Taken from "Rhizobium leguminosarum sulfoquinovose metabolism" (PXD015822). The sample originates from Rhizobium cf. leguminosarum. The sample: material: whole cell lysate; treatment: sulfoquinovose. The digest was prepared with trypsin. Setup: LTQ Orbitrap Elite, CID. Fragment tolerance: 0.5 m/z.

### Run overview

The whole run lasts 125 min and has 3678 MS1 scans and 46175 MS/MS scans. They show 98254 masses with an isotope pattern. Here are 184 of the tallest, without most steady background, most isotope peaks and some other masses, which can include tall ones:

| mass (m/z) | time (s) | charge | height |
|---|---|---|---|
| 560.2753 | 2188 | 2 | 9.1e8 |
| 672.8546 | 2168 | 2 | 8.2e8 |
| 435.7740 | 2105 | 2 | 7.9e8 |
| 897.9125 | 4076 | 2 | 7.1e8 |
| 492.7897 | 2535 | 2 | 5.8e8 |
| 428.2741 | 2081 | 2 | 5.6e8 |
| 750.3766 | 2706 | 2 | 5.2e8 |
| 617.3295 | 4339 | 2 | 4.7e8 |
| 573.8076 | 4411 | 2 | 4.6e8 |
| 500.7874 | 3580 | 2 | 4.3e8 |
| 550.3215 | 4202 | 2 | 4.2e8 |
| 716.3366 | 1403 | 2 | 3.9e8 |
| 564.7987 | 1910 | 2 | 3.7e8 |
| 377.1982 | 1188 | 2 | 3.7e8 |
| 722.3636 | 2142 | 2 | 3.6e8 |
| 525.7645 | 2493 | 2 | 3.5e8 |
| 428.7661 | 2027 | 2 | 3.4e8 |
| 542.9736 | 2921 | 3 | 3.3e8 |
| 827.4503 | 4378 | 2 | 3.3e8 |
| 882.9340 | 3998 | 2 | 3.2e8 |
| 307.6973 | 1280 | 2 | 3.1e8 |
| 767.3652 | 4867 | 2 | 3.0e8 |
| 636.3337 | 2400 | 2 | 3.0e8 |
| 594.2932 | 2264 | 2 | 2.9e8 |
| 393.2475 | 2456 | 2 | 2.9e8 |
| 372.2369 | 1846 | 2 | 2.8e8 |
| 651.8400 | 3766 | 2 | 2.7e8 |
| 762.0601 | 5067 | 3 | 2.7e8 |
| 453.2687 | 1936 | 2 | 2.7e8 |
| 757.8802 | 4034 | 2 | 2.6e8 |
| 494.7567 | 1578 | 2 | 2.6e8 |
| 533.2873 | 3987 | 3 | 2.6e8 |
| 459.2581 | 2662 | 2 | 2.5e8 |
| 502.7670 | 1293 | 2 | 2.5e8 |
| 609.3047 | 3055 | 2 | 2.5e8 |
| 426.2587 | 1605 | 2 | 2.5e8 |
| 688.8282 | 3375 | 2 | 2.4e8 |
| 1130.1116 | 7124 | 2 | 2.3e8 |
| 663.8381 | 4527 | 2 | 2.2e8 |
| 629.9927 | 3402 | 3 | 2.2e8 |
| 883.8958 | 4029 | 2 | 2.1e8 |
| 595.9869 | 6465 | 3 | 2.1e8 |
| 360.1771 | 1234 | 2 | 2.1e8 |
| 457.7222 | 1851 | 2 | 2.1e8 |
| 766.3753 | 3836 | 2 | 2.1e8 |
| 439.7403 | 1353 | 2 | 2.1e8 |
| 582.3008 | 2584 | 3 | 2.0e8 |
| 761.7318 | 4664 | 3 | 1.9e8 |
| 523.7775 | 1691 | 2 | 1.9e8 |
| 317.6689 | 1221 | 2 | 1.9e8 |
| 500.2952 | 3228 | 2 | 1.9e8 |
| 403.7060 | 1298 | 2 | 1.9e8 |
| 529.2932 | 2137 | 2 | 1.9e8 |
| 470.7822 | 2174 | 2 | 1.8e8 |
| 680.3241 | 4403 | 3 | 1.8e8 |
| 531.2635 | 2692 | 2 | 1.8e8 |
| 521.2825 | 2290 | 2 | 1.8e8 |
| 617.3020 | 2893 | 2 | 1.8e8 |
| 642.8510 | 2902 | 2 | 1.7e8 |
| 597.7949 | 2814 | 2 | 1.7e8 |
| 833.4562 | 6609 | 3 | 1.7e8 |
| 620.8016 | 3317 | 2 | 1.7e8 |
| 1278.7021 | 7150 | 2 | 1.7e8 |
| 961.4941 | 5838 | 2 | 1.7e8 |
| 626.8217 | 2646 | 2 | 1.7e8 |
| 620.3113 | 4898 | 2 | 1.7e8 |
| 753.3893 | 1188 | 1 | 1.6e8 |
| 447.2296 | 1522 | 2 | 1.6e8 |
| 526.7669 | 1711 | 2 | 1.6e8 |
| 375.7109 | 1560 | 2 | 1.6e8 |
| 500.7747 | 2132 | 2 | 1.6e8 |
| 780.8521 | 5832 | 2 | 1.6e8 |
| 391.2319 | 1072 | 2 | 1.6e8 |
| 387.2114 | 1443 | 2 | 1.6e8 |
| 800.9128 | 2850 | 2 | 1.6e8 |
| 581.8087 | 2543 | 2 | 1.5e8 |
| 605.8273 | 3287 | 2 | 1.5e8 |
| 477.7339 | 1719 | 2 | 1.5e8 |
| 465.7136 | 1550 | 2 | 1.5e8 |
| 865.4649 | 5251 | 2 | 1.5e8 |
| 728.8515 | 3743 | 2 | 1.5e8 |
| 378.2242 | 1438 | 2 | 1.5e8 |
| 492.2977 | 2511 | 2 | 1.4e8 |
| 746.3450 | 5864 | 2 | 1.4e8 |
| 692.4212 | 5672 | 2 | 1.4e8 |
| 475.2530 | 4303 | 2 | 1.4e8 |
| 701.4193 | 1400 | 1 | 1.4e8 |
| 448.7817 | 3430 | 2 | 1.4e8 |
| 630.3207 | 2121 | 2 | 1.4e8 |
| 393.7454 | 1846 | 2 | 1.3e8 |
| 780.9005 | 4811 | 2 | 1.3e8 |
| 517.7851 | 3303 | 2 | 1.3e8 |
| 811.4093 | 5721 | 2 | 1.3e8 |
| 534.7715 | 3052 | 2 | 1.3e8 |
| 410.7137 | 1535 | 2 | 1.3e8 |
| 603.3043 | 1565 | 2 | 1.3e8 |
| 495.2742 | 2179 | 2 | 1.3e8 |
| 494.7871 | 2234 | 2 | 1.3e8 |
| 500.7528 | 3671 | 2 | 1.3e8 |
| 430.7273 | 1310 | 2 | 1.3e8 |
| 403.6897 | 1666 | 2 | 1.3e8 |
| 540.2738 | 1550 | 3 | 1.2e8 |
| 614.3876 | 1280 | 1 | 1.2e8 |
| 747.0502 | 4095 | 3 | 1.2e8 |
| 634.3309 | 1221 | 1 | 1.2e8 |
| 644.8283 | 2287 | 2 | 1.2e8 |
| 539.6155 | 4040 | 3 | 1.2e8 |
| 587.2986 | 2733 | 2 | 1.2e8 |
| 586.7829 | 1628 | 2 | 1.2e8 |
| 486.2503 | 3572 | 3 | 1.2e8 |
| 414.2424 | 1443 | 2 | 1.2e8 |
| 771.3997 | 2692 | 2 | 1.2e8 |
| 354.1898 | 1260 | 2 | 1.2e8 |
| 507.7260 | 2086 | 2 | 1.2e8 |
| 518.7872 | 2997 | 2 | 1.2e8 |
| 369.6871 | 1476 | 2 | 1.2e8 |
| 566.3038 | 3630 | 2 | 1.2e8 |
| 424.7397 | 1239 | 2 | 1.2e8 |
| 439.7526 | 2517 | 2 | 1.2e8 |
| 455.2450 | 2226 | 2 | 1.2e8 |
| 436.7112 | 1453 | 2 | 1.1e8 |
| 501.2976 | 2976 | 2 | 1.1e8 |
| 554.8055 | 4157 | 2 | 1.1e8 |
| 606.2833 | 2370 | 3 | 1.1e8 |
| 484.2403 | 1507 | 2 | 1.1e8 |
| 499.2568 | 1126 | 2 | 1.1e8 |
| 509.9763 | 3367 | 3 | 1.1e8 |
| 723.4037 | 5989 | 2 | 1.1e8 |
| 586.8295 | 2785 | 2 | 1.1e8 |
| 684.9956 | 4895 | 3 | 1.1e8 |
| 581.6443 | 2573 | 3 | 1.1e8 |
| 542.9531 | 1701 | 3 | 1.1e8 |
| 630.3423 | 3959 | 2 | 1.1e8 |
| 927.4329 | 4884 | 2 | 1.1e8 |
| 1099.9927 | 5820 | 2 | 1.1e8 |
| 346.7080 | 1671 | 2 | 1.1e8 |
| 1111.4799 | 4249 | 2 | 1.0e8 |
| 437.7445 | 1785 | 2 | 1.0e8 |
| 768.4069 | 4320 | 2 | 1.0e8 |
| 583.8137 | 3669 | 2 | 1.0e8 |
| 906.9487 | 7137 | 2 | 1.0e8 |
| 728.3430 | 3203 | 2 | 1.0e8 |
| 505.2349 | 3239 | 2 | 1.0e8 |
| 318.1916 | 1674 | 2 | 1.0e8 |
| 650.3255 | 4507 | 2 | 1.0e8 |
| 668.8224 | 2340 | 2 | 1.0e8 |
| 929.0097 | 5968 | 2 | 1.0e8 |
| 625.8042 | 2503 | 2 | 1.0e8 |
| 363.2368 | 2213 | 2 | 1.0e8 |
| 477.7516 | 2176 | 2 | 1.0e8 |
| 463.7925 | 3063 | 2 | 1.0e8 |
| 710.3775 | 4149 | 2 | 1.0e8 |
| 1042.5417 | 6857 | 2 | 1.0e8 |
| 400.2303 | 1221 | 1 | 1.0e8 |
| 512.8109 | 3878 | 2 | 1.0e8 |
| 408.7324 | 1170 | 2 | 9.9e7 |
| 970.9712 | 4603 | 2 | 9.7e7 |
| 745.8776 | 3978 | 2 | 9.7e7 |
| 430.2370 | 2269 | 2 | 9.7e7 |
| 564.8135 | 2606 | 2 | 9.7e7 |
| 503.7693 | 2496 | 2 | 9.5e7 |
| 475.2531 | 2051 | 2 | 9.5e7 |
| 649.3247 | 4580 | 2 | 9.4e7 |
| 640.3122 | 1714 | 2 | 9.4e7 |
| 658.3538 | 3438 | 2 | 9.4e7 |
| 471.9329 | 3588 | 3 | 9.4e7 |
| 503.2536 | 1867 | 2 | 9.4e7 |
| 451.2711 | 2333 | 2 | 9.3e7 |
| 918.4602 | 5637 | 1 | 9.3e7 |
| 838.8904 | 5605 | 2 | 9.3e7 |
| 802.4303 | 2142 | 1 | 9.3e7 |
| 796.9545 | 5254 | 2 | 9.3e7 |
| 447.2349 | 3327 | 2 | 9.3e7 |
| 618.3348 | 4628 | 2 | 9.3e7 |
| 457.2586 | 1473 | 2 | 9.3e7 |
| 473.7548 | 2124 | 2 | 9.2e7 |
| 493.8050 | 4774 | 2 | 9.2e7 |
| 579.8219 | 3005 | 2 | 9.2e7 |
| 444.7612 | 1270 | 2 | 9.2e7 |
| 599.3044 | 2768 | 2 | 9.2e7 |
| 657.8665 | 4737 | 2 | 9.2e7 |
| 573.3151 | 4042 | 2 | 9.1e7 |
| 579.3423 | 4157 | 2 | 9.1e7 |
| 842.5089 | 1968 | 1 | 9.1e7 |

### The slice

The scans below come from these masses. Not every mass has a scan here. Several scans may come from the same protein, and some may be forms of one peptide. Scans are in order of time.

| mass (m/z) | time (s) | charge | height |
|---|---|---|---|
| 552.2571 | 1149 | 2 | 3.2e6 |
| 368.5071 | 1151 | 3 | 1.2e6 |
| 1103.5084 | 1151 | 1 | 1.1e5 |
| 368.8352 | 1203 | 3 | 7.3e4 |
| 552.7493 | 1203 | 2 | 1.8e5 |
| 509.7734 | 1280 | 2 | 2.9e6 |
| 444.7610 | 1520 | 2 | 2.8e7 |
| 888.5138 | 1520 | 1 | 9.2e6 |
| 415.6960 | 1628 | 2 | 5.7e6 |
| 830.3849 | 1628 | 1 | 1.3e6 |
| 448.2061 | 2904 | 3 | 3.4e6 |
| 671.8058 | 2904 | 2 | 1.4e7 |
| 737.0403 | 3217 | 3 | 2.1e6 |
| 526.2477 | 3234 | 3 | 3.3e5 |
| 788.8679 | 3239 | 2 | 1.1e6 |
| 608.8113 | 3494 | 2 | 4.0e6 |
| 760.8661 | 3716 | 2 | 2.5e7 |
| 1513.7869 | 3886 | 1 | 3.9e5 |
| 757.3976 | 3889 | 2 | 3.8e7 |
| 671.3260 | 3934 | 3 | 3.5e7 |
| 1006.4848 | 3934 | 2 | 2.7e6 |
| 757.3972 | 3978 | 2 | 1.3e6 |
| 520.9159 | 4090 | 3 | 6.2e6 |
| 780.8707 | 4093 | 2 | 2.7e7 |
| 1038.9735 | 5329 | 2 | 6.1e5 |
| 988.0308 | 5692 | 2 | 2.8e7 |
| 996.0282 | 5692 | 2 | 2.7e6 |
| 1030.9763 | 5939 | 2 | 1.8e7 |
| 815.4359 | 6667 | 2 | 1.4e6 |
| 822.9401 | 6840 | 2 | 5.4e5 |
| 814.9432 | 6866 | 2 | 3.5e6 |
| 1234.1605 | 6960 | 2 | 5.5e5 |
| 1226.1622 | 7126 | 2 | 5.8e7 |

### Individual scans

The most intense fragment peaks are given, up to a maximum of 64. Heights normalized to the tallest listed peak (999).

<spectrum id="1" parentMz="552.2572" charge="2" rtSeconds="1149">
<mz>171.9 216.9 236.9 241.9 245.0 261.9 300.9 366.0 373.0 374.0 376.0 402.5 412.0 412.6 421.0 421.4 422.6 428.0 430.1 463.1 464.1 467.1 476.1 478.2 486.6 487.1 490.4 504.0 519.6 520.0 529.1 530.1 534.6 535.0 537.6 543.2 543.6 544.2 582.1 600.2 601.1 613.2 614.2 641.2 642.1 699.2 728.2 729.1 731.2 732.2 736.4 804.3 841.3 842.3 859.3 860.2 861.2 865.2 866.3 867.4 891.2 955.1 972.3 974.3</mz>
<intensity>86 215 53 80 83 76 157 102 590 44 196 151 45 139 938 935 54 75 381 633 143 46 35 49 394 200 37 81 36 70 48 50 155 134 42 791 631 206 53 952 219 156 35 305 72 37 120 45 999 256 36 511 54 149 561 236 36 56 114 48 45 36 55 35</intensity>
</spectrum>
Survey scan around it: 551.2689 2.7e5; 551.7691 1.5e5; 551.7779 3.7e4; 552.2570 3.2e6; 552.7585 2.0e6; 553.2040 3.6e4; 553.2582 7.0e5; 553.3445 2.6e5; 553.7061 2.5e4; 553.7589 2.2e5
Proposed sequence: MLQMHSNSR
ID confidence: 99%
Matched peaks: 216.9 a2+; 245.0 b2+; 366.0 y6++; 373.0 b3+; 374.0 b3+ isotope; 376.0 y3+; 430.1 y7++; 463.1 y4+; 464.1 y4+ isotope; 476.1 a4+; 486.6 y8++; 487.1 b4-NH3+; 504.0 b4+; 543.2 precursor-H2O++; 582.1 y5-H2O+; 600.2 y5+; 601.1 y5+ isotope; 613.2 a5+; 641.2 b5+; 642.1 b5+ isotope; 728.2 b6+; 729.1 b6+ isotope; 731.2 y6+; 732.2 y6+ isotope; 841.3 y7-H2O+; 842.3 b7+; 859.3 y7+; 860.2 y7+ isotope; 972.3 y8+

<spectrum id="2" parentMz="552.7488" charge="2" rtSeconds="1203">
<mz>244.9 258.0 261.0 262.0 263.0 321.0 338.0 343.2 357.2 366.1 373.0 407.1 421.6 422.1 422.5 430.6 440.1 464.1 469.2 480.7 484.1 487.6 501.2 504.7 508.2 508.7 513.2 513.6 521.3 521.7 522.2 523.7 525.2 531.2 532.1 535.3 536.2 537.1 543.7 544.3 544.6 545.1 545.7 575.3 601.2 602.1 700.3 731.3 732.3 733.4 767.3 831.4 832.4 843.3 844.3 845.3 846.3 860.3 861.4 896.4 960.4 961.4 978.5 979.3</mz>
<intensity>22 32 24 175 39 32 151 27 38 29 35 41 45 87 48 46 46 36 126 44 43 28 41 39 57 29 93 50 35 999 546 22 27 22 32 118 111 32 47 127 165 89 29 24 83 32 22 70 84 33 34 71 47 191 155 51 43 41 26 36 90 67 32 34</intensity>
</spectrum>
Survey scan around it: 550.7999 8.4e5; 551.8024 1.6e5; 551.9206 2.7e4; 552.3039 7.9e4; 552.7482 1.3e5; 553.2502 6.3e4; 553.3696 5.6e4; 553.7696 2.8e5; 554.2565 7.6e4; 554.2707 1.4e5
Proposed sequence: MLQMHSN[Deamidated]SR
ID confidence: 95%
Matched peaks: 262.0 y2+; 373.0 b3+; 464.1 y4+; 544.6 precursor-NH3++; 601.2 y5+; 602.1 y5+ isotope; 732.3 y6+; 733.4 y6+ isotope; 843.3 b7+; 860.3 y7+; 861.4 y7+ isotope

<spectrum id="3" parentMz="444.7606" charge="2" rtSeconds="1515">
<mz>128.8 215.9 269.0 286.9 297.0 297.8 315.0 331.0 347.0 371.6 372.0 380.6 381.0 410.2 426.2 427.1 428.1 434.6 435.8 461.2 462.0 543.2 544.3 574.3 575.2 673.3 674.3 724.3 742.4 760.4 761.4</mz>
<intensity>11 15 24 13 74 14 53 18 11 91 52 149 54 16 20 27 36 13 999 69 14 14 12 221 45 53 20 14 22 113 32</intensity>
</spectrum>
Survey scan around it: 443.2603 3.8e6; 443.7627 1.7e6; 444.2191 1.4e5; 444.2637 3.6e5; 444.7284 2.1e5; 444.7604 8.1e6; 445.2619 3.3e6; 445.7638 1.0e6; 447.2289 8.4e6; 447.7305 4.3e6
Proposed sequence: GASVINTVK
ID confidence: 99%
Matched peaks: 297.0 b4-H2O+; 315.0 b4+; 371.6 y7-H2O++; 380.6 y7++; 410.2 b5-H2O+; 428.1 b5+; 435.8 precursor-H2O++; 461.2 y4+; 462.0 y4+ isotope; 574.3 y5+; 575.2 y5+ isotope; 673.3 y6+; 674.3 y6+ isotope; 724.3 b8-H2O+; 760.4 y7+; 761.4 y7+ isotope

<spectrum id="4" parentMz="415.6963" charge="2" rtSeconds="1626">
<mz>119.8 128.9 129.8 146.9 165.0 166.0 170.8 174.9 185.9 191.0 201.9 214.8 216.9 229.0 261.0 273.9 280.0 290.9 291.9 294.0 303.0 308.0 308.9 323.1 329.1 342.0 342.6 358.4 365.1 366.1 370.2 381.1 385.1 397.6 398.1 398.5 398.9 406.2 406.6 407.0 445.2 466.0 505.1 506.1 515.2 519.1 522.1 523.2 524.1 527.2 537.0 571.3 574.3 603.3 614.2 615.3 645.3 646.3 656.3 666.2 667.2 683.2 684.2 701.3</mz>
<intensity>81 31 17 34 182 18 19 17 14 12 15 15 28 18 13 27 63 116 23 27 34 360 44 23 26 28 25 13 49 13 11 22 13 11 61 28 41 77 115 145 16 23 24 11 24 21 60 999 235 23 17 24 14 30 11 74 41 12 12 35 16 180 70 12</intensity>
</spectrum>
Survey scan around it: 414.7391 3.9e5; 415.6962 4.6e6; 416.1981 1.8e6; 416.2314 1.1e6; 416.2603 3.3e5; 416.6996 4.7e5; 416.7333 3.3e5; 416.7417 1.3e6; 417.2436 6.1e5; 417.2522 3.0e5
Proposed sequence: FC[Carbamidomethyl]GTAFK
ID confidence: 99%
Matched peaks: 128.9 y1-H2O+; 146.9 y1+; 280.0 a2+; 294.0 y2+; 308.0 b2+; 406.6 precursor-H2O++; 466.0 b4+; 505.1 y5-H2O+; 506.1 y5-H2O+ isotope; 519.1 b5-H2O+; 523.2 y5+; 524.1 y5+ isotope; 683.2 y6+; 684.2 b6+

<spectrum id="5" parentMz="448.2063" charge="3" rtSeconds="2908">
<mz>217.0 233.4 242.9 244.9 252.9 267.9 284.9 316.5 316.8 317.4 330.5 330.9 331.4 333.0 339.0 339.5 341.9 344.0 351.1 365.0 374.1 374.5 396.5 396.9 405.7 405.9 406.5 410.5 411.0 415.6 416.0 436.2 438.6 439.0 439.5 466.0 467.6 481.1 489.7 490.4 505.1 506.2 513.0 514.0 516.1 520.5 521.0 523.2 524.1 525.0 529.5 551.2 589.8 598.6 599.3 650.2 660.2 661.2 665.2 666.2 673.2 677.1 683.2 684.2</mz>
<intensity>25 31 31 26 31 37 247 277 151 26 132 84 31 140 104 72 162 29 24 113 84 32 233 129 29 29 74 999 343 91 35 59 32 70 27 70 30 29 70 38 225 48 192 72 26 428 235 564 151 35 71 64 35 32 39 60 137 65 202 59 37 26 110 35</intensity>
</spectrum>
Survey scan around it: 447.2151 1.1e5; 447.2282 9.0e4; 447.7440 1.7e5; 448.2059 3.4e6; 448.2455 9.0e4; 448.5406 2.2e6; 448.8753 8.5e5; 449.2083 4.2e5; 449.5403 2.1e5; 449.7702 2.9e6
Proposed sequence: FHPMFC[Carbamidomethyl]GTAFK
ID confidence: 99%
Matched peaks: 284.9 b2+; 330.5 b5++; 333.0 y6-H2O++; 341.9 y6++; 365.0 y3+; 410.5 b6++; 415.6 y7++; 466.0 y4+; 505.1 y5-H2O+; 506.2 y5-H2O+ isotope; 513.0 b4+; 514.0 b4+ isotope; 523.2 y5+; 524.1 y5+ isotope; 660.2 b5+; 661.2 b5+ isotope; 665.2 y6-H2O+; 666.2 y6-H2O+ isotope; 683.2 y6+; 684.2 y6+ isotope

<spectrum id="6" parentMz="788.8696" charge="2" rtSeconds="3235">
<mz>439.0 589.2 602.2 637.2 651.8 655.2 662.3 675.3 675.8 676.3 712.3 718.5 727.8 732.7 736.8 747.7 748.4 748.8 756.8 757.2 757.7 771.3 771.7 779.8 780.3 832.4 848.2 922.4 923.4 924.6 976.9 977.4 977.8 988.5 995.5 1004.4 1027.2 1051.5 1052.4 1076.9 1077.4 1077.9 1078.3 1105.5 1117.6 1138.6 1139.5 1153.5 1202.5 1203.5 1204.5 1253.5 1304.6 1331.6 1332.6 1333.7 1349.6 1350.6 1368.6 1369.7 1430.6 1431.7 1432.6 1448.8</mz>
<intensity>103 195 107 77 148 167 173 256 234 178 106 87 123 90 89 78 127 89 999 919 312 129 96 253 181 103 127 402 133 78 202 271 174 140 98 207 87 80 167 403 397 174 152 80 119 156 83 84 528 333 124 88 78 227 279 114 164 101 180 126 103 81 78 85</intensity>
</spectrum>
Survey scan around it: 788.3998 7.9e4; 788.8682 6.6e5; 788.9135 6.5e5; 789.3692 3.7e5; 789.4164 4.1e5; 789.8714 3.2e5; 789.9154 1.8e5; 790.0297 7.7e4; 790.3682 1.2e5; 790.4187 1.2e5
Proposed sequence: HADDSEPLSM[Oxidation]LAFK
ID confidence: 99%
Matched peaks: 439.0 b4+; 637.2 b6-H2O+; 655.2 b6+; 712.3 y6+; 779.8 precursor-H2O++; 922.4 y8+; 923.4 y8+ isotope; 1051.5 y9+; 1138.6 y10+; 1139.5 y10+ isotope; 1253.5 y11+; 1368.6 y12+; 1369.7 y12+ isotope; 1430.6 b13+; 1431.7 b13+ isotope

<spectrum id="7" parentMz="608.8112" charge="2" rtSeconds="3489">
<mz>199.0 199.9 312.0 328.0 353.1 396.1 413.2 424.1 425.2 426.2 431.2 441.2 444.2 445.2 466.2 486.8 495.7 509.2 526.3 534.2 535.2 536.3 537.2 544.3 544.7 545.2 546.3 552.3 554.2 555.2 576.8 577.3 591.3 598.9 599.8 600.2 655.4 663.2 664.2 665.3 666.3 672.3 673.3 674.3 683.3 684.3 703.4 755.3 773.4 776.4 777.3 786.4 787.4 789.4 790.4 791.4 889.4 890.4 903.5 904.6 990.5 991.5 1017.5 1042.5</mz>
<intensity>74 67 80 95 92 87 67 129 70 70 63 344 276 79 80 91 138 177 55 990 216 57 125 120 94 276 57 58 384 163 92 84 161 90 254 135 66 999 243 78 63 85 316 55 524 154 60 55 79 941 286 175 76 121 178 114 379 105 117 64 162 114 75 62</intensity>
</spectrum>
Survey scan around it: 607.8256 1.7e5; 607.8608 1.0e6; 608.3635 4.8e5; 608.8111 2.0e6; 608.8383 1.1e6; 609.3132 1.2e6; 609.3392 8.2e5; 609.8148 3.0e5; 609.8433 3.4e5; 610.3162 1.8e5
Proposed sequence: AGAQLLEPMMR
ID confidence: 99%
Matched peaks: 328.0 b4+; 413.2 a5+; 424.1 b5-NH3+; 441.2 b5+; 509.2 y8++; 526.3 a6+; 534.2 y4+; 535.2 y4+ isotope; 537.2 b6-NH3+; 544.7 y9++; 554.2 b6+; 555.2 b6+ isotope; 599.8 precursor-H2O++; 655.4 a7+; 663.2 y5+; 664.2 y5+ isotope; 683.3 b7+; 684.3 b7+ isotope; 776.4 y6+; 777.3 y6+ isotope; 889.4 y7+; 890.4 y7+ isotope; 1017.5 y8+; 1042.5 b10+

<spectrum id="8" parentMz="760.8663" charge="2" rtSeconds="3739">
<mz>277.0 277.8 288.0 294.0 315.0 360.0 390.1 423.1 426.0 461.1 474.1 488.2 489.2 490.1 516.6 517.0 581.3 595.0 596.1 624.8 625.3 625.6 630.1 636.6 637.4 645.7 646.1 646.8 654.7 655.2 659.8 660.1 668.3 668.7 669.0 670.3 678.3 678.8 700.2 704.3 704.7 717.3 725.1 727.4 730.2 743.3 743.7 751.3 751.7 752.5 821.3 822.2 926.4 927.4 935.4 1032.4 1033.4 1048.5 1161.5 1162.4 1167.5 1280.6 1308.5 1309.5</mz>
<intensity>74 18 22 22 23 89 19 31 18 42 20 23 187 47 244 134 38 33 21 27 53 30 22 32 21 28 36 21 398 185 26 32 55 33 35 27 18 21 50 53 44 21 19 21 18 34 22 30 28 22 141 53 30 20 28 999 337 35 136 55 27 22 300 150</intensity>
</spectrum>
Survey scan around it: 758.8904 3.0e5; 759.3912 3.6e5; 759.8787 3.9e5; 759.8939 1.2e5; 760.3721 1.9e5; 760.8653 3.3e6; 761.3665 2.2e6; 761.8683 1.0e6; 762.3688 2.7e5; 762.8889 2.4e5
Proposed sequence: IVFEPNPEGDEFK
ID confidence: 99%
Matched peaks: 294.0 y2+; 360.0 b3+; 423.1 y3+; 489.2 b4+; 490.1 b4+ isotope; 516.6 y9++; 581.3 y10++; 654.7 y11++; 700.2 b6+; 704.3 y12++; 821.3 y7+; 822.2 y7+ isotope; 926.4 b8+; 927.4 b8+ isotope; 935.4 y8+; 1032.4 y9+; 1033.4 y9+ isotope; 1161.5 y10+; 1162.4 y10+ isotope; 1308.5 y11+; 1309.5 y11+ isotope

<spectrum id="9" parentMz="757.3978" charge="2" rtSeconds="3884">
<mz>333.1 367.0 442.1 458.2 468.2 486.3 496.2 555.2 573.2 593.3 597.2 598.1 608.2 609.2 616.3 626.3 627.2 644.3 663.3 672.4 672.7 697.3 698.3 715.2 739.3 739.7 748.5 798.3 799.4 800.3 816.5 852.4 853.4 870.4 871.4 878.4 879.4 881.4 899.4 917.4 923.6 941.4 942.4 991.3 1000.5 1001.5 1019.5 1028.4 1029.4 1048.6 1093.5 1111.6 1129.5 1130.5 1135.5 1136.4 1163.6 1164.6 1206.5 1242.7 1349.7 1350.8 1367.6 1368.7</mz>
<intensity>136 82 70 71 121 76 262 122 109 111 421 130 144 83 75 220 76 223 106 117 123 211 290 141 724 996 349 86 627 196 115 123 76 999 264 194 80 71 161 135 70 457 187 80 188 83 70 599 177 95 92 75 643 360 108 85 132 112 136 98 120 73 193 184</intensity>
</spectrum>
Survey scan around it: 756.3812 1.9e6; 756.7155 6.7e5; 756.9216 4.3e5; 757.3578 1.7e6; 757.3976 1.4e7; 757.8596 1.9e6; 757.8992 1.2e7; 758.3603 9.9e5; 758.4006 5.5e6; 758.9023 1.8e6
Proposed sequence: GITITSAATTTYWK
ID confidence: 99%
Matched peaks: 333.1 y2+; 458.2 a5+; 468.2 b5-H2O+; 486.3 b5+; 496.2 y3+; 555.2 b6-H2O+; 573.2 b6+; 597.2 y4+; 598.1 y4+ isotope; 616.3 a7+; 626.3 b7-H2O+; 627.2 b7-H2O+ isotope; 644.3 b7+; 672.4 y12++; 697.3 b8-H2O+; 698.3 y5+; 715.2 b8+; 748.5 precursor-H2O++; 798.3 b9-H2O+; 799.4 y6+; 800.3 y6+ isotope; 816.5 b9+; 852.4 y7-H2O+; 870.4 y7+; 871.4 y7+ isotope; 899.4 b10-H2O+; 917.4 b10+; 923.6 y8-H2O+; 941.4 y8+; 942.4 y8+ isotope; 1000.5 b11-H2O+; 1001.5 b11-H2O+ isotope; 1028.4 y9+; 1029.4 y9+ isotope; 1111.6 y10-H2O+; 1129.5 y10+; 1130.5 y10+ isotope; 1163.6 b12-H2O+; 1164.6 b12-H2O+ isotope; 1242.7 y11+; 1367.6 b13+; 1368.7 b13+ isotope

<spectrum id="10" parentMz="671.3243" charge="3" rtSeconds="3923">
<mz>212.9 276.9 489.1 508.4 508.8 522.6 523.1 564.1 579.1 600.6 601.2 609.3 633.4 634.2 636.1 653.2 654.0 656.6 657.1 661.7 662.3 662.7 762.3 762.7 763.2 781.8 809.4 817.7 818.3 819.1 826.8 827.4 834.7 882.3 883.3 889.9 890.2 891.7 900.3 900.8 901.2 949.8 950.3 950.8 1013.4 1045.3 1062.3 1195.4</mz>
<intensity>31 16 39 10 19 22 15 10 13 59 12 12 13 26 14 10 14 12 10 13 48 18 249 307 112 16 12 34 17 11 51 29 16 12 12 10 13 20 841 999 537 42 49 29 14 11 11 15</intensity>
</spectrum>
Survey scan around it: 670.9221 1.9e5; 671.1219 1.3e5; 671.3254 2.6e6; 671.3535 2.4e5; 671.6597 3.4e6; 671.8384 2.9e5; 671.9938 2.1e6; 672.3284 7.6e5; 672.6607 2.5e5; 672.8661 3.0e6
Compared with scan 8, this peptide measures about 491.23 Da heavier. The peaks in common include scan 8's b4+. Shifted by that mass, divided by the ion's charge: that scan's y9++ to 762.7 (y13++ here), y10++ to 826.8 (y14++ here), y11++ to 900.8 (y15++ here), y12++ to 950.3 (y16++ here).
Proposed sequence: IVFEPNPEGDEFKFESK
ID confidence: 90%
Matched peaks: 212.9 b2+; 489.1 b4+; 600.6 y15+++; 762.7 y13++; 826.8 y14++; 900.8 y15++; 950.3 y16++

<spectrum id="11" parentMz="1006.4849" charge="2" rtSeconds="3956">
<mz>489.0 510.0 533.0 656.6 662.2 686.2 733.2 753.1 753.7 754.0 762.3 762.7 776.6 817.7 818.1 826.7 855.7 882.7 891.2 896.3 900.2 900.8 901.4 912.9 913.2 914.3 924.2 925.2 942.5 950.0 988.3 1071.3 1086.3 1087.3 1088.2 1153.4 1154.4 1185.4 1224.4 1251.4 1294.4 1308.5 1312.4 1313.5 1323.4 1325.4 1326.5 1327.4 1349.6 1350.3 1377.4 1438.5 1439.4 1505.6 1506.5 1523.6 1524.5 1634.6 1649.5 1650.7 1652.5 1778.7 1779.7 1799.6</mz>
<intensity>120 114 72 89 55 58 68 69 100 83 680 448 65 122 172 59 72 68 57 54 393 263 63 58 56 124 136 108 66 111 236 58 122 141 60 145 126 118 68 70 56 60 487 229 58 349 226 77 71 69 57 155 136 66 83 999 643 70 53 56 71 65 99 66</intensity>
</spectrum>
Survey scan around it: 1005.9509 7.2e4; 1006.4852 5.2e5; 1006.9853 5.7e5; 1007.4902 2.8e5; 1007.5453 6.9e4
The same neutral mass as scan 10, in a different charge state. Recurring here: scan 10's b4+, y13++, y14++ and y16++.
Proposed sequence: IVFEPNPEGDEFKFESK
ID confidence: 99%
Matched peaks: 489.0 b4+; 510.0 y4+; 656.6 y11++; 762.3 y13++; 817.7 y14-H2O++; 826.7 y14++; 896.3 y7-H2O+; 900.2 y15++; 914.3 y7+; 950.0 y16++; 1086.3 y9+; 1294.4 y11-H2O+; 1312.4 y11+; 1313.5 y11+ isotope; 1505.6 y13-H2O+; 1506.5 y13-NH3+; 1523.6 y13+; 1524.5 y13+ isotope; 1634.6 y14-H2O+; 1649.5 b14+; 1652.5 y14+; 1778.7 b15+; 1799.6 y15+

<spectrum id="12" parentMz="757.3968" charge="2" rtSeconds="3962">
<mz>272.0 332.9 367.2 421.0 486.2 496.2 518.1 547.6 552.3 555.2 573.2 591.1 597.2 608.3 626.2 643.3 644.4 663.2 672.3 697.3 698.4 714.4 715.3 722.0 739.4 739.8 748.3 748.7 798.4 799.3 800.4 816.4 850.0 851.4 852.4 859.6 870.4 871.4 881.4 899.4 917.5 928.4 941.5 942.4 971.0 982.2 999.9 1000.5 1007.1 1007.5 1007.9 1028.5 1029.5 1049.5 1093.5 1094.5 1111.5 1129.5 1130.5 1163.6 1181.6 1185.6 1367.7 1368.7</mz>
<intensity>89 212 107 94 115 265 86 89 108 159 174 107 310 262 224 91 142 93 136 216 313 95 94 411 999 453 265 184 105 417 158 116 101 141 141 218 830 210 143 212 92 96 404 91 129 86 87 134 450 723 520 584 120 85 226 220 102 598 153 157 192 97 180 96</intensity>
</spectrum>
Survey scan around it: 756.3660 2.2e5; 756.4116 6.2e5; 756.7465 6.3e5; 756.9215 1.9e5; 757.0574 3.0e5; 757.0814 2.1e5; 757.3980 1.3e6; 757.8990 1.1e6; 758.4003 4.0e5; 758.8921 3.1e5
Same precursor as scan 9. The peaks in common include scan 9's y4+, y5+, y6+, y7+, y8+, y9+, y10+ and y12++.
Proposed sequence: GITITSAATTTYWK
ID confidence: 99%
Matched peaks: 272.0 b3+; 332.9 y2+; 367.2 b4-H2O+; 486.2 b5+; 496.2 y3+; 555.2 b6-H2O+; 573.2 b6+; 597.2 y4+; 626.2 b7-H2O+; 644.4 b7+; 672.3 y12++; 697.3 b8-H2O+; 698.4 y5+; 748.3 precursor-H2O++; 798.4 b9-H2O+; 799.3 y6+; 800.4 y6+ isotope; 816.4 b9+; 870.4 y7+; 871.4 y7+ isotope; 899.4 b10-H2O+; 917.5 b10+; 941.5 y8+; 942.4 y8+ isotope; 1000.5 b11-H2O+; 1028.5 y9+; 1029.5 y9+ isotope; 1111.5 y10-H2O+; 1129.5 y10+; 1130.5 y10+ isotope; 1163.6 b12-H2O+; 1181.6 b12+; 1367.7 b13+; 1368.7 b13+ isotope

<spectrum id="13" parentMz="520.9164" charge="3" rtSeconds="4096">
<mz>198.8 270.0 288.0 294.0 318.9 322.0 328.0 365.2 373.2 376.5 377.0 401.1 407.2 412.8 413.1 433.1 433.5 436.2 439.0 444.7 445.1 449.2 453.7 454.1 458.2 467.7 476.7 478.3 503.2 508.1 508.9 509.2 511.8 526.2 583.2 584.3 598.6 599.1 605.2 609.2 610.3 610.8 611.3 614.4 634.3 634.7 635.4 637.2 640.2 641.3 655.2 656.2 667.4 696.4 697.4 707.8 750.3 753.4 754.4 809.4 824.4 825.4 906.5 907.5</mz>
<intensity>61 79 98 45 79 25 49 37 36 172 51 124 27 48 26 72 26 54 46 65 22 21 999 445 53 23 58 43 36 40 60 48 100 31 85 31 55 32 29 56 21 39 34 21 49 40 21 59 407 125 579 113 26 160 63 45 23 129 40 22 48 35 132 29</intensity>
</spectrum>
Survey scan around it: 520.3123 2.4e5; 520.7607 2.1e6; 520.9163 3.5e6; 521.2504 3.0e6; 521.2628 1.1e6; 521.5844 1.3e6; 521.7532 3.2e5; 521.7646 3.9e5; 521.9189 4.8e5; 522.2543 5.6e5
Compared with scan 6, this peptide measures about 16.00 Da lighter. Shared peaks include that scan's b4+ and b6+. Moved by the same mass: scan 6's y6+ to 696.4, y8+ to 906.5.
Proposed sequence: HADDSEPLSMLAFK
ID confidence: 99%
Matched peaks: 294.0 y2+; 365.2 y3+; 376.5 b7++; 439.0 b4+; 453.7 y8++; 478.3 y4+; 526.2 b5+; 609.2 y5+; 610.3 y5+ isotope; 655.2 b6+; 656.2 b6+ isotope; 696.4 y6+; 697.4 y6+ isotope; 809.4 y7+; 906.5 y8+; 907.5 y8+ isotope

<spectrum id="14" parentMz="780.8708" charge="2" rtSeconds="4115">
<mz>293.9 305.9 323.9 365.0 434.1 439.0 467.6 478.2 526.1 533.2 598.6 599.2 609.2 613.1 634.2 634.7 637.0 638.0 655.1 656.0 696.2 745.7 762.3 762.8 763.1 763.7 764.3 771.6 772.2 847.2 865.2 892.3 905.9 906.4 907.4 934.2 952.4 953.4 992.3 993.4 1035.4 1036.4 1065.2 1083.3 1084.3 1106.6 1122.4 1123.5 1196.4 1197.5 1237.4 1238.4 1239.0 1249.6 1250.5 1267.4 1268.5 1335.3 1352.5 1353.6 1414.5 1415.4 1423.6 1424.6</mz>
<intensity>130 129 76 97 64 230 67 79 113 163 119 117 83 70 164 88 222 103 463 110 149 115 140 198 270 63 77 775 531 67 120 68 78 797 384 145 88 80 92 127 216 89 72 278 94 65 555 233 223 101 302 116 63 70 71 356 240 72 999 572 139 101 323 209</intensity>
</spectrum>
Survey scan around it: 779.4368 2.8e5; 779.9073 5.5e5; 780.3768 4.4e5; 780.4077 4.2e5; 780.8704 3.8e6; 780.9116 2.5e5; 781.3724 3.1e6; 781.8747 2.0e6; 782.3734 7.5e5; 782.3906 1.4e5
Same neutral mass as scan 13, at another charge and at about the same time. The peaks in common include scan 13's b5+, b6+, y2+, y3+, y4+, y5+, y6+ and y8+.
Proposed sequence: HADDSEPLSMLAFK
ID confidence: 99%
Matched peaks: 293.9 y2+; 305.9 b3-H2O+; 323.9 b3+; 365.0 y3+; 439.0 b4+; 467.6 b9-H2O++; 478.2 y4+; 526.1 b5+; 598.6 b11++; 609.2 y5+; 634.2 b12++; 637.0 b6-H2O+; 638.0 b6-H2O+ isotope; 655.1 b6+; 656.0 b6+ isotope; 696.2 y6+; 771.6 precursor-H2O++; 847.2 b8-H2O+; 865.2 b8+; 906.4 y8+; 907.4 y8+ isotope; 934.2 b9-H2O+; 952.4 b9+; 1035.4 y9+; 1036.4 y9+ isotope; 1065.2 b10-H2O+; 1083.3 b10+; 1084.3 b10+ isotope; 1122.4 y10+; 1123.5 y10+ isotope; 1196.4 b11+; 1197.5 b11+ isotope; 1237.4 y11+; 1238.4 y11+ isotope; 1249.6 b12-H2O+; 1250.5 b12-NH3+; 1267.4 b12+; 1268.5 b12+ isotope; 1335.3 y12-NH3+; 1352.5 y12+; 1353.6 y12+ isotope; 1414.5 b13+; 1415.4 b13+ isotope; 1423.6 y13+; 1424.6 y13+ isotope

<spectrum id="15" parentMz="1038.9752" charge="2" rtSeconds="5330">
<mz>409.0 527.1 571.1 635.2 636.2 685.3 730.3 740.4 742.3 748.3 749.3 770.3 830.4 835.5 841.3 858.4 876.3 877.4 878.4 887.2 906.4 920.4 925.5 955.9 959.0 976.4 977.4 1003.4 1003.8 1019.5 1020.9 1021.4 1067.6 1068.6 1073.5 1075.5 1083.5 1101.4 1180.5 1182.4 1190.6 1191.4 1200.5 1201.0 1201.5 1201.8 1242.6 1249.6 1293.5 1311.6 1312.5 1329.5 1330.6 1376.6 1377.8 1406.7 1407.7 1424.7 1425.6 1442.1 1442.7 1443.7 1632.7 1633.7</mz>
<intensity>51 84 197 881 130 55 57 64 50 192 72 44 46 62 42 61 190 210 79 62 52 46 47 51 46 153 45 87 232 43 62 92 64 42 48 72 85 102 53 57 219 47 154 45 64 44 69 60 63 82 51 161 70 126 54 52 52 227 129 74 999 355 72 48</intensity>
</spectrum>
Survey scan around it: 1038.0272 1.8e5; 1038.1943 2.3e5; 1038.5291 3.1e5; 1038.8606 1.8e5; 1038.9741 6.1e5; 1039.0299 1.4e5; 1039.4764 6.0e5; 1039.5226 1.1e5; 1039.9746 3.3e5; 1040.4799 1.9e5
Proposed sequence: DESLGAQWDVVEIPEDM[Oxidation]K
ID confidence: 99%
Matched peaks: 409.0 y3+; 635.2 y5+; 636.2 y5+ isotope; 730.3 y6-H2O+; 748.3 y6+; 749.3 y6+ isotope; 877.4 y7+; 878.4 y7+ isotope; 976.4 y8+; 977.4 y8+ isotope; 1073.5 a10+; 1075.5 y9+; 1083.5 b10-H2O+; 1101.4 b10+; 1182.4 b11-H2O+; 1190.6 y10+; 1191.4 y10+ isotope; 1200.5 b11+; 1311.6 b12-H2O+; 1329.5 b12+; 1330.6 b12+ isotope; 1376.6 y11+; 1377.8 y11+ isotope; 1424.7 b13-H2O+; 1425.6 b13-H2O+ isotope; 1442.7 b13+; 1443.7 b13+ isotope; 1632.7 y14+; 1633.7 y14+ isotope

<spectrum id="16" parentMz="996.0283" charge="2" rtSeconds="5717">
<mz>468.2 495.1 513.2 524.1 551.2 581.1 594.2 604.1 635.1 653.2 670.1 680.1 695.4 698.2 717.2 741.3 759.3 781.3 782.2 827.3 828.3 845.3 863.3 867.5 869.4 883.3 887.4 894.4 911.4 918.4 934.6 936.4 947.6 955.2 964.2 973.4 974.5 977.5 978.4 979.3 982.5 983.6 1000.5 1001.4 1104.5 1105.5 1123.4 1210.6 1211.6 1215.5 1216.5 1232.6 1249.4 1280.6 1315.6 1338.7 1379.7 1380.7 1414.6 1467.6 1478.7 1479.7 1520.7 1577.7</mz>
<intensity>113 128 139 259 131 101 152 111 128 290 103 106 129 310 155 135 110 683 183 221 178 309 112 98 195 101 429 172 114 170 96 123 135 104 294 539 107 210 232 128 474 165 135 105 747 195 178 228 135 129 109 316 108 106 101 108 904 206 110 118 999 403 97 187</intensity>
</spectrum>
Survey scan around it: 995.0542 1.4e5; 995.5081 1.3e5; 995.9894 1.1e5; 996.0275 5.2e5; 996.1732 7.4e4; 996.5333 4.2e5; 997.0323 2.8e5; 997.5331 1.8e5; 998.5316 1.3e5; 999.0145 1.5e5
Proposed sequence: LGATAVVM[Oxidation]QLPIGAETEFK
ID confidence: 99%
Matched peaks: 495.1 b6-H2O+; 513.2 b6+; 524.1 y4+; 653.2 y5+; 741.3 b8-H2O+; 759.3 b8+; 781.3 y7+; 782.2 y7+ isotope; 869.4 b9-H2O+; 887.4 b9+; 894.4 y8+; 982.5 b10-H2O+; 983.6 b10-H2O+ isotope; 1000.5 b10+; 1001.4 b10+ isotope; 1104.5 y10+; 1105.5 y10+ isotope; 1210.6 b12+; 1211.6 b12+ isotope; 1215.5 y11-NH3+; 1216.5 y11-NH3+ isotope; 1232.6 y11+; 1338.7 b14+; 1379.7 y12+; 1380.7 y12+ isotope; 1467.6 b15+; 1478.7 y13+; 1479.7 y13+ isotope; 1577.7 y14+

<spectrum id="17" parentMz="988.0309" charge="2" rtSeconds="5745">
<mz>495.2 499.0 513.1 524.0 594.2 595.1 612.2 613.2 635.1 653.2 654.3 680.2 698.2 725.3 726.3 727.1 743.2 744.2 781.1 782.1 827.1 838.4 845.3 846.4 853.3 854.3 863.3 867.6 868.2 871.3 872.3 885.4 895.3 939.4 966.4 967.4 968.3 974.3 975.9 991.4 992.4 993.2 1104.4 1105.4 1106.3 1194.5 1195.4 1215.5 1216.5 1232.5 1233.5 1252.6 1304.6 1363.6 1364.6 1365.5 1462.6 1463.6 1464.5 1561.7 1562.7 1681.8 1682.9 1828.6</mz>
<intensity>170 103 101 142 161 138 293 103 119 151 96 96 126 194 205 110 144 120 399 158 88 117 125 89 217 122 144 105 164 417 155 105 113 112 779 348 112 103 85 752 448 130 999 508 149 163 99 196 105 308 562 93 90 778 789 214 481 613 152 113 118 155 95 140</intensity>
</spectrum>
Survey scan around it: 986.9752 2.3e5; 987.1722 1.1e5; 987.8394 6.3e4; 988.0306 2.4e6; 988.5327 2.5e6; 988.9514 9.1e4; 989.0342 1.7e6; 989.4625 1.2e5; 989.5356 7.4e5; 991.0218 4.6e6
Relative to scan 16, the neutral mass is about 15.99 Da lighter. Recurring here: that scan's b6+, y4+, y5+, y7+, y10+ and y11+. Shifted by that mass: scan 16's b8+ to 743.2, b9+ to 871.3, b12+ to 1194.5, y12+ to 1363.6, y13+ to 1462.6.
Proposed sequence: LGATAVVMQLPIGAETEFK
ID confidence: 99%
Matched peaks: 495.2 b6-H2O+; 513.1 b6+; 524.0 y4+; 594.2 b7-H2O+; 612.2 b7+; 613.2 b7+ isotope; 635.1 y5-H2O+; 653.2 y5+; 725.3 b8-H2O+; 743.2 b8+; 781.1 y7+; 782.1 y7+ isotope; 853.3 b9-H2O+; 867.6 y16++; 871.3 b9+; 872.3 b9+ isotope; 966.4 b10-H2O+; 967.4 b10-H2O+ isotope; 991.4 y9+; 992.4 y9+ isotope; 1104.4 y10+; 1105.4 y10+ isotope; 1194.5 b12+; 1195.4 b12+ isotope; 1215.5 y11-NH3+; 1216.5 y11-NH3+ isotope; 1232.5 y11+; 1233.5 b13-H2O+; 1304.6 b14-H2O+; 1363.6 y12+; 1364.6 y12+ isotope; 1462.6 y13+; 1561.7 y14+; 1562.7 y14+ isotope; 1681.8 b17+; 1682.9 b17+ isotope

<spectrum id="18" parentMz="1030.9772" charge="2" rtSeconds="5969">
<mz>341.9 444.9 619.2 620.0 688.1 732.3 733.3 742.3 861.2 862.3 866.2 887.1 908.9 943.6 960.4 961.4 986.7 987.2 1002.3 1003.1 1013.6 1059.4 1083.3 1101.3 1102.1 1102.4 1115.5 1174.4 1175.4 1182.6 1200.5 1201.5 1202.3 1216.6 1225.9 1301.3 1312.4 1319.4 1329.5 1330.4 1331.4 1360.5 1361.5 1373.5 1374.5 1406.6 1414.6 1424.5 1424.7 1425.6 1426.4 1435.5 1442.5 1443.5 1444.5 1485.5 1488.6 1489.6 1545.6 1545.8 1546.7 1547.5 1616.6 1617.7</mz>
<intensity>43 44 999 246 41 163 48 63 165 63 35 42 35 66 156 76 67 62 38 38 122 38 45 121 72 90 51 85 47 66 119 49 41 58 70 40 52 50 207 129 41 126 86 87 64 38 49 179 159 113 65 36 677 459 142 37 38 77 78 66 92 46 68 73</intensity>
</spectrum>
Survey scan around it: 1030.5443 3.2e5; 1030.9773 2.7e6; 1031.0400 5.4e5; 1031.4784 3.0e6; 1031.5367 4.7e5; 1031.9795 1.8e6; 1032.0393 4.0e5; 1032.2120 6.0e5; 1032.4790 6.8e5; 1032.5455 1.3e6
Compared with scan 15, this peptide measures about 16.00 Da lighter. The peaks in common include scan 15's b10+, b11+, b12+ and b13+. Shifted by that mass: scan 15's y5+ to 619.2, y6+ to 732.3, y7+ to 861.2, y8+ to 960.4, y9+ to 1059.4.
Proposed sequence: DESLGAQWDVVEIPEDMK
ID confidence: 99%
Matched peaks: 444.9 b4+; 619.2 y5+; 620.0 y5+ isotope; 732.3 y6+; 733.3 y6+ isotope; 861.2 y7+; 862.3 y7+ isotope; 887.1 b8+; 908.9 y16++; 960.4 y8+; 961.4 y8+ isotope; 1002.3 b9+; 1059.4 y9+; 1083.3 b10-H2O+; 1101.3 b10+; 1174.4 y10+; 1175.4 y10+ isotope; 1182.6 b11-H2O+; 1200.5 b11+; 1201.5 b11+ isotope; 1312.4 b12-NH3+; 1329.5 b12+; 1330.4 b12+ isotope; 1360.5 y11+; 1361.5 y11+ isotope; 1414.6 a13+; 1424.5 b13-H2O+; 1442.5 b13+; 1443.5 b13+ isotope; 1488.6 y12+; 1616.6 y14+; 1617.7 y14+ isotope

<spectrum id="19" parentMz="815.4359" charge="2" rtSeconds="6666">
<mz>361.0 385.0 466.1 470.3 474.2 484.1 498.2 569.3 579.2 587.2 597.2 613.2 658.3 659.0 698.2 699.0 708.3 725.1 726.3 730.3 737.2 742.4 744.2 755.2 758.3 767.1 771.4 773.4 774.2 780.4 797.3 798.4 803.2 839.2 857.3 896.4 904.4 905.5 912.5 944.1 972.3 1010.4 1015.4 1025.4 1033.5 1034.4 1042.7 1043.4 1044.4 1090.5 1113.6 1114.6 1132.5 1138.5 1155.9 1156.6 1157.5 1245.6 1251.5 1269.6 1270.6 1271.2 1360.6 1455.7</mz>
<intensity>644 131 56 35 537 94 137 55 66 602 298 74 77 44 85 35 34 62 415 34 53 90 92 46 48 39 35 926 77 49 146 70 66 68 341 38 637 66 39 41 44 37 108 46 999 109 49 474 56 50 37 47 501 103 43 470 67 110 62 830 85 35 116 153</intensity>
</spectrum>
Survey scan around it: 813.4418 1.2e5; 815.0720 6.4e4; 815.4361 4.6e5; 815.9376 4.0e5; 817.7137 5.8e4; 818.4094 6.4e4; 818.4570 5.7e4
Proposed sequence: GVIDLVEMN[Deamidated]ALIWR
ID confidence: 99%
Matched peaks: 361.0 y2+; 385.0 b4+; 470.3 a5+; 474.2 y3+; 498.2 b5+; 579.2 b6-H2O+; 587.2 y4+; 597.2 b6+; 658.3 y5+; 708.3 b7-H2O+; 726.3 b7+; 773.4 y6+; 774.2 y6+ isotope; 857.3 b8+; 904.4 y7+; 905.5 y7+ isotope; 972.3 b9+; 1015.4 y8-H2O+ or a10+; 1025.4 b10-H2O+; 1033.5 y8+; 1034.4 y8+ isotope; 1043.4 b10+; 1044.4 b10+ isotope; 1114.6 y9-H2O+; 1132.5 y9+; 1138.5 b11-H2O+; 1156.6 b11+; 1157.5 b11+ isotope; 1245.6 y10+; 1251.5 b12-H2O+; 1269.6 b12+; 1270.6 b12+ isotope; 1360.6 y11+; 1455.7 b13+

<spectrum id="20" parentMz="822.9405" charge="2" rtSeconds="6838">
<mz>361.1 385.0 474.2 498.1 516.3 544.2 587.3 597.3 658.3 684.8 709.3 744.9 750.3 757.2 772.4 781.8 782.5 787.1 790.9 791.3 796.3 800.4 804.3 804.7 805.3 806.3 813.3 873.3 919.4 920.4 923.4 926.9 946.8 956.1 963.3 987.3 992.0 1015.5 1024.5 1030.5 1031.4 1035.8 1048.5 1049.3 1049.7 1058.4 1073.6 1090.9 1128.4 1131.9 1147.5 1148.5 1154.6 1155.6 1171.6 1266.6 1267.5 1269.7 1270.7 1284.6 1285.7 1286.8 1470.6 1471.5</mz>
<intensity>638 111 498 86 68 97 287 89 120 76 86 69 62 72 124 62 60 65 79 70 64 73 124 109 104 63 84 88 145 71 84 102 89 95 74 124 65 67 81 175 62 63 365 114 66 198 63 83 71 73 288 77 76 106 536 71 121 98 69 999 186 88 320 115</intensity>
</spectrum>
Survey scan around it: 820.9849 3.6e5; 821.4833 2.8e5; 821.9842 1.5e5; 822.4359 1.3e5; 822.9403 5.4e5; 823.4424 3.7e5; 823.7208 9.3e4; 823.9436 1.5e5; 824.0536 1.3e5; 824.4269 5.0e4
Against scan 19, the neutral mass is about 15.01 Da heavier. Shared peaks include scan 19's b4+, b5+, b6+, y2+, y3+, y4+ and y5+. Shifted by that mass: that scan's b9+ to 987.3, b10+ to 1058.4, b11+ to 1171.6, b12+ to 1284.6, b13+ to 1470.6.
Proposed sequence: GVIDLVEM[Oxidation]NALIWR
ID confidence: 99%
Matched peaks: 361.1 y2+; 385.0 b4+; 474.2 y3+; 498.1 b5+; 587.3 y4+; 597.3 b6+; 658.3 y5+; 744.9 y12++; 772.4 y6+; 873.3 b8+; 919.4 y7+; 920.4 y7+ isotope; 987.3 b9+; 1048.5 y8+; 1049.3 y8+ isotope; 1058.4 b10+; 1147.5 y9+; 1148.5 y9+ isotope; 1154.6 b11-NH3+; 1171.6 b11+; 1266.6 b12-H2O+; 1267.5 b12-NH3+; 1284.6 b12+; 1285.7 b12+ isotope; 1470.6 b13+; 1471.5 b13+ isotope

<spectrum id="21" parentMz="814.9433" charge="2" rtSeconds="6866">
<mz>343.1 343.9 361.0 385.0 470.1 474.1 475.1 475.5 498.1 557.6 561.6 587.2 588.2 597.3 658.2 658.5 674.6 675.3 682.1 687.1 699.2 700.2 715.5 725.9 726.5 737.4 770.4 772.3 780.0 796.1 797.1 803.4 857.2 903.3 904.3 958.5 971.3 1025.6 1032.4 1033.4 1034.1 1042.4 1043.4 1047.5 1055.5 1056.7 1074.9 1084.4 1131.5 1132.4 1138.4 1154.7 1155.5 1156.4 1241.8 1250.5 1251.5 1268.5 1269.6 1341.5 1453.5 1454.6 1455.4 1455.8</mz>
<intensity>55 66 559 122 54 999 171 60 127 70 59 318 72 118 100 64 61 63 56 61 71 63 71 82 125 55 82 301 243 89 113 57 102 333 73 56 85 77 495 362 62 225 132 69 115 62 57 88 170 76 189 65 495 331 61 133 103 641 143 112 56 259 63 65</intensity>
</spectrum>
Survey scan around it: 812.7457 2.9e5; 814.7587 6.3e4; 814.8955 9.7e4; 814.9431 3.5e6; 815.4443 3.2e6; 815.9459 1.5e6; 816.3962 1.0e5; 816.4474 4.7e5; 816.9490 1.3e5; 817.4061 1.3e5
Against scan 19, this peptide measures about 0.99 Da lighter. Shared peaks include that scan's b4+, b5+, b6+, b8+, y2+, y3+, y4+ and y5+.
Proposed sequence: GVIDLVEMNALIWR
ID confidence: 99%
Matched peaks: 343.1 y2-H2O+; 361.0 y2+; 385.0 b4+; 470.1 a5+; 474.1 y3+; 475.1 y3+ isotope; 498.1 b5+; 587.2 y4+; 588.2 y4+ isotope; 597.3 b6+; 658.2 y5+; 772.3 y6+; 857.2 b8+; 903.3 y7+; 904.3 y7+ isotope; 971.3 b9+; 1032.4 y8+; 1033.4 y8+ isotope; 1042.4 b10+; 1043.4 b10+ isotope; 1131.5 y9+; 1132.4 y9+ isotope; 1138.4 b11-NH3+; 1155.5 b11+; 1156.4 b11+ isotope; 1250.5 b12-H2O+; 1268.5 b12+; 1269.6 b12+ isotope; 1341.5 y11-H2O+; 1454.6 b13+

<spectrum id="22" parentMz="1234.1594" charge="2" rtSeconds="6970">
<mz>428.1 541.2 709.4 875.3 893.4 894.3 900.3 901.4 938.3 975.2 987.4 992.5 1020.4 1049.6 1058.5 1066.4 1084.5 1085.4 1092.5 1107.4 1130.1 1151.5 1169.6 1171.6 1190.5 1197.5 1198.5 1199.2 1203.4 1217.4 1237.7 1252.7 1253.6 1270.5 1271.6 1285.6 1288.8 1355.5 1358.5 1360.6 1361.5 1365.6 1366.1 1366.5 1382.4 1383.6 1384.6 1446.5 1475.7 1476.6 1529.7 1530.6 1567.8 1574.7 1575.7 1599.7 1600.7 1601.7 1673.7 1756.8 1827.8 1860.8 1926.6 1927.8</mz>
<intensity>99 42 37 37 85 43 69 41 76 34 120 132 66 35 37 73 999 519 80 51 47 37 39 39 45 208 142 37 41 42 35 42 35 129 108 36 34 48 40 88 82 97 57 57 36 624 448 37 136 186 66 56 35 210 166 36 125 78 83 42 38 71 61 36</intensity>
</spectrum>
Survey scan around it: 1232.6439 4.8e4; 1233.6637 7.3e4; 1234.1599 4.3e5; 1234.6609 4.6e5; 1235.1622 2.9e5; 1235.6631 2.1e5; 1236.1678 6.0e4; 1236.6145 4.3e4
Proposed sequence: GVQPLLDAVVDYLPSPM[Oxidation]DIPAIK
ID confidence: 99%
Matched peaks: 428.1 y4+; 541.2 y5+; 875.3 b9-H2O+; 893.4 b9+; 894.3 b9+ isotope; 900.3 y8+; 901.4 y8+ isotope; 987.4 y9+; 992.5 b10+; 1066.4 y10-H2O+; 1084.5 y10+; 1085.4 y10+ isotope; 1092.5 y20++; 1107.4 b11+; 1197.5 y11+; 1198.5 y11+ isotope; 1270.5 b12+; 1271.6 b12+ isotope; 1355.5 a13+; 1360.6 y12+; 1361.5 y12+ isotope; 1365.6 b13-H2O+; 1383.6 b13+; 1384.6 b13+ isotope; 1475.7 y13+; 1567.8 b15+; 1574.7 y14+; 1575.7 y14+ isotope; 1673.7 y15+

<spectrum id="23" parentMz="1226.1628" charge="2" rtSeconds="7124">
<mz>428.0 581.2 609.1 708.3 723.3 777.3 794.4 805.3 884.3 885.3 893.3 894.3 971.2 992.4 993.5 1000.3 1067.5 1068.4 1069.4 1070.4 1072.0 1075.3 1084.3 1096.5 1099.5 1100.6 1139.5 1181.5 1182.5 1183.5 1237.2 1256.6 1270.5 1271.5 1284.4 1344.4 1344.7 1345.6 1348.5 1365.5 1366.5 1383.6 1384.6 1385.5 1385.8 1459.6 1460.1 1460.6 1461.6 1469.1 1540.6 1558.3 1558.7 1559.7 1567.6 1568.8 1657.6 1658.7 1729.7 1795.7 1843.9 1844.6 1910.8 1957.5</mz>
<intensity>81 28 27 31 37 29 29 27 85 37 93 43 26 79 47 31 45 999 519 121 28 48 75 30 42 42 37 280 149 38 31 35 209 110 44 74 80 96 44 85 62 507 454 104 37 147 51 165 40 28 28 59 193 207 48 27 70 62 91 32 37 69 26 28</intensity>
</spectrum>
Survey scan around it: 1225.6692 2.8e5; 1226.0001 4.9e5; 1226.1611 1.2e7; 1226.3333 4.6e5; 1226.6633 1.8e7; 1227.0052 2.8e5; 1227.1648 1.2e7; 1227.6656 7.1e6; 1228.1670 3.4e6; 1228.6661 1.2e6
Against scan 22, the neutral mass is about 15.99 Da lighter. Shared peaks include scan 22's b9+, b10+, b12+, b13+, b15+ and y4+. Shifted by that mass: that scan's y8+ to 884.3, y9+ to 971.2, y10+ to 1068.4, y11+ to 1181.5, y12+ to 1344.7.
Proposed sequence: GVQPLLDAVVDYLPSPMDIPAIK
ID confidence: 99%
Matched peaks: 428.0 y4+; 723.3 b7+; 777.3 b8-NH3+; 884.3 y8+; 885.3 y8+ isotope; 893.3 b9+; 894.3 b9+ isotope; 971.2 y9+; 992.4 b10+; 993.5 b10+ isotope; 1068.4 y10+; 1069.4 y10+ isotope; 1181.5 y11+; 1182.5 y11+ isotope; 1270.5 b12+; 1271.5 b12+ isotope; 1344.7 y12+; 1365.5 b13-H2O+; 1383.6 b13+; 1384.6 b13+ isotope; 1459.6 y13+; 1540.6 y14-H2O+; 1558.7 y14+; 1559.7 y14+ isotope; 1567.6 b15+; 1568.8 b15+ isotope; 1657.6 y15+; 1658.7 y15+ isotope; 1795.7 b17+; 1843.9 y17+; 1910.8 b18+

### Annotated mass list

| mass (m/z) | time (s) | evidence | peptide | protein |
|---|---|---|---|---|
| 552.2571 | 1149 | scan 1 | MLQMHSNSR | fusA |
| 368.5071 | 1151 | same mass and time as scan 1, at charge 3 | MLQMHSNSR | fusA |
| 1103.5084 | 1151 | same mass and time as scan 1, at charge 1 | MLQMHSNSR | fusA |
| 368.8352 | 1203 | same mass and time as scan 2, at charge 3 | MLQMHSN[Deamidated]SR | fusA |
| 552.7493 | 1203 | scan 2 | MLQMHSN[Deamidated]SR | fusA |
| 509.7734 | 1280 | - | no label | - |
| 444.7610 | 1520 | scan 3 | GASVINTVK | a variant or close relative of fusA |
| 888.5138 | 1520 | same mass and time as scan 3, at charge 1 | GASVINTVK | a variant or close relative of fusA |
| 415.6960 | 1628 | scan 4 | FC[Carbamidomethyl]GTAFK | fusA |
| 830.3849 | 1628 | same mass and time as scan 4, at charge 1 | FC[Carbamidomethyl]GTAFK | fusA |
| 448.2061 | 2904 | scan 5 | FHPMFC[Carbamidomethyl]GTAFK | fusA |
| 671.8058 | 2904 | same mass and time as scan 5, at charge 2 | FHPMFC[Carbamidomethyl]GTAFK | fusA |
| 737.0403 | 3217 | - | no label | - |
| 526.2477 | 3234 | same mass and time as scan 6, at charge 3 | HADDSEPLSM[Oxidation]LAFK | a variant or close relative of fusA |
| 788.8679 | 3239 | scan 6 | HADDSEPLSM[Oxidation]LAFK | a variant or close relative of fusA |
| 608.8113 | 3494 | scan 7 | AGAQLLEPMMR | a variant or close relative of fusA |
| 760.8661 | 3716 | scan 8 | IVFEPNPEGDEFK | a variant or close relative of fusA |
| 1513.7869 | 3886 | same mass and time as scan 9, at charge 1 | GITITSAATTTYWK | a variant or close relative of fusA |
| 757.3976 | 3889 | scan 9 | GITITSAATTTYWK | a variant or close relative of fusA |
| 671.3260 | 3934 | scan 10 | IVFEPNPEGDEFKFESK | a variant or close relative of fusA |
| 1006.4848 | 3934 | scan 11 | IVFEPNPEGDEFKFESK | a variant or close relative of fusA |
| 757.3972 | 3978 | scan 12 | GITITSAATTTYWK | a variant or close relative of fusA |
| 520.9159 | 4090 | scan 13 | HADDSEPLSMLAFK | a variant or close relative of fusA |
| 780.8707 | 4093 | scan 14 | HADDSEPLSMLAFK | a variant or close relative of fusA |
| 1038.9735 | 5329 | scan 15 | DESLGAQWDVVEIPEDM[Oxidation]K | fusA |
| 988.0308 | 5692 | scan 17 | LGATAVVMQLPIGAETEFK | fusA |
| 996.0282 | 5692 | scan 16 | LGATAVVM[Oxidation]QLPIGAETEFK | fusA |
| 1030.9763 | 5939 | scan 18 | DESLGAQWDVVEIPEDMK | fusA |
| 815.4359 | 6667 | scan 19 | GVIDLVEMN[Deamidated]ALIWR | a variant or close relative of fusA |
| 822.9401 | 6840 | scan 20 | GVIDLVEM[Oxidation]NALIWR | a variant or close relative of fusA |
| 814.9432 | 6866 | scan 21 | GVIDLVEMNALIWR | a variant or close relative of fusA |
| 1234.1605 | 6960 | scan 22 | GVQPLLDAVVDYLPSPM[Oxidation]DIPAIK | fusA |
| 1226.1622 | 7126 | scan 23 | GVQPLLDAVVDYLPSPMDIPAIK | fusA |

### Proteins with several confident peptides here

- Scans 1, 2, 3, 4, 5, 6, 7, 8, 9, 10, 11, 12, 13, 14, 15, 16, 17, 18, 19, 20, 21, 22 and 23: 13 peptides of Elongation factor G (fusA, B5ZYT2, Rhizobium leguminosarum) or of its close relatives.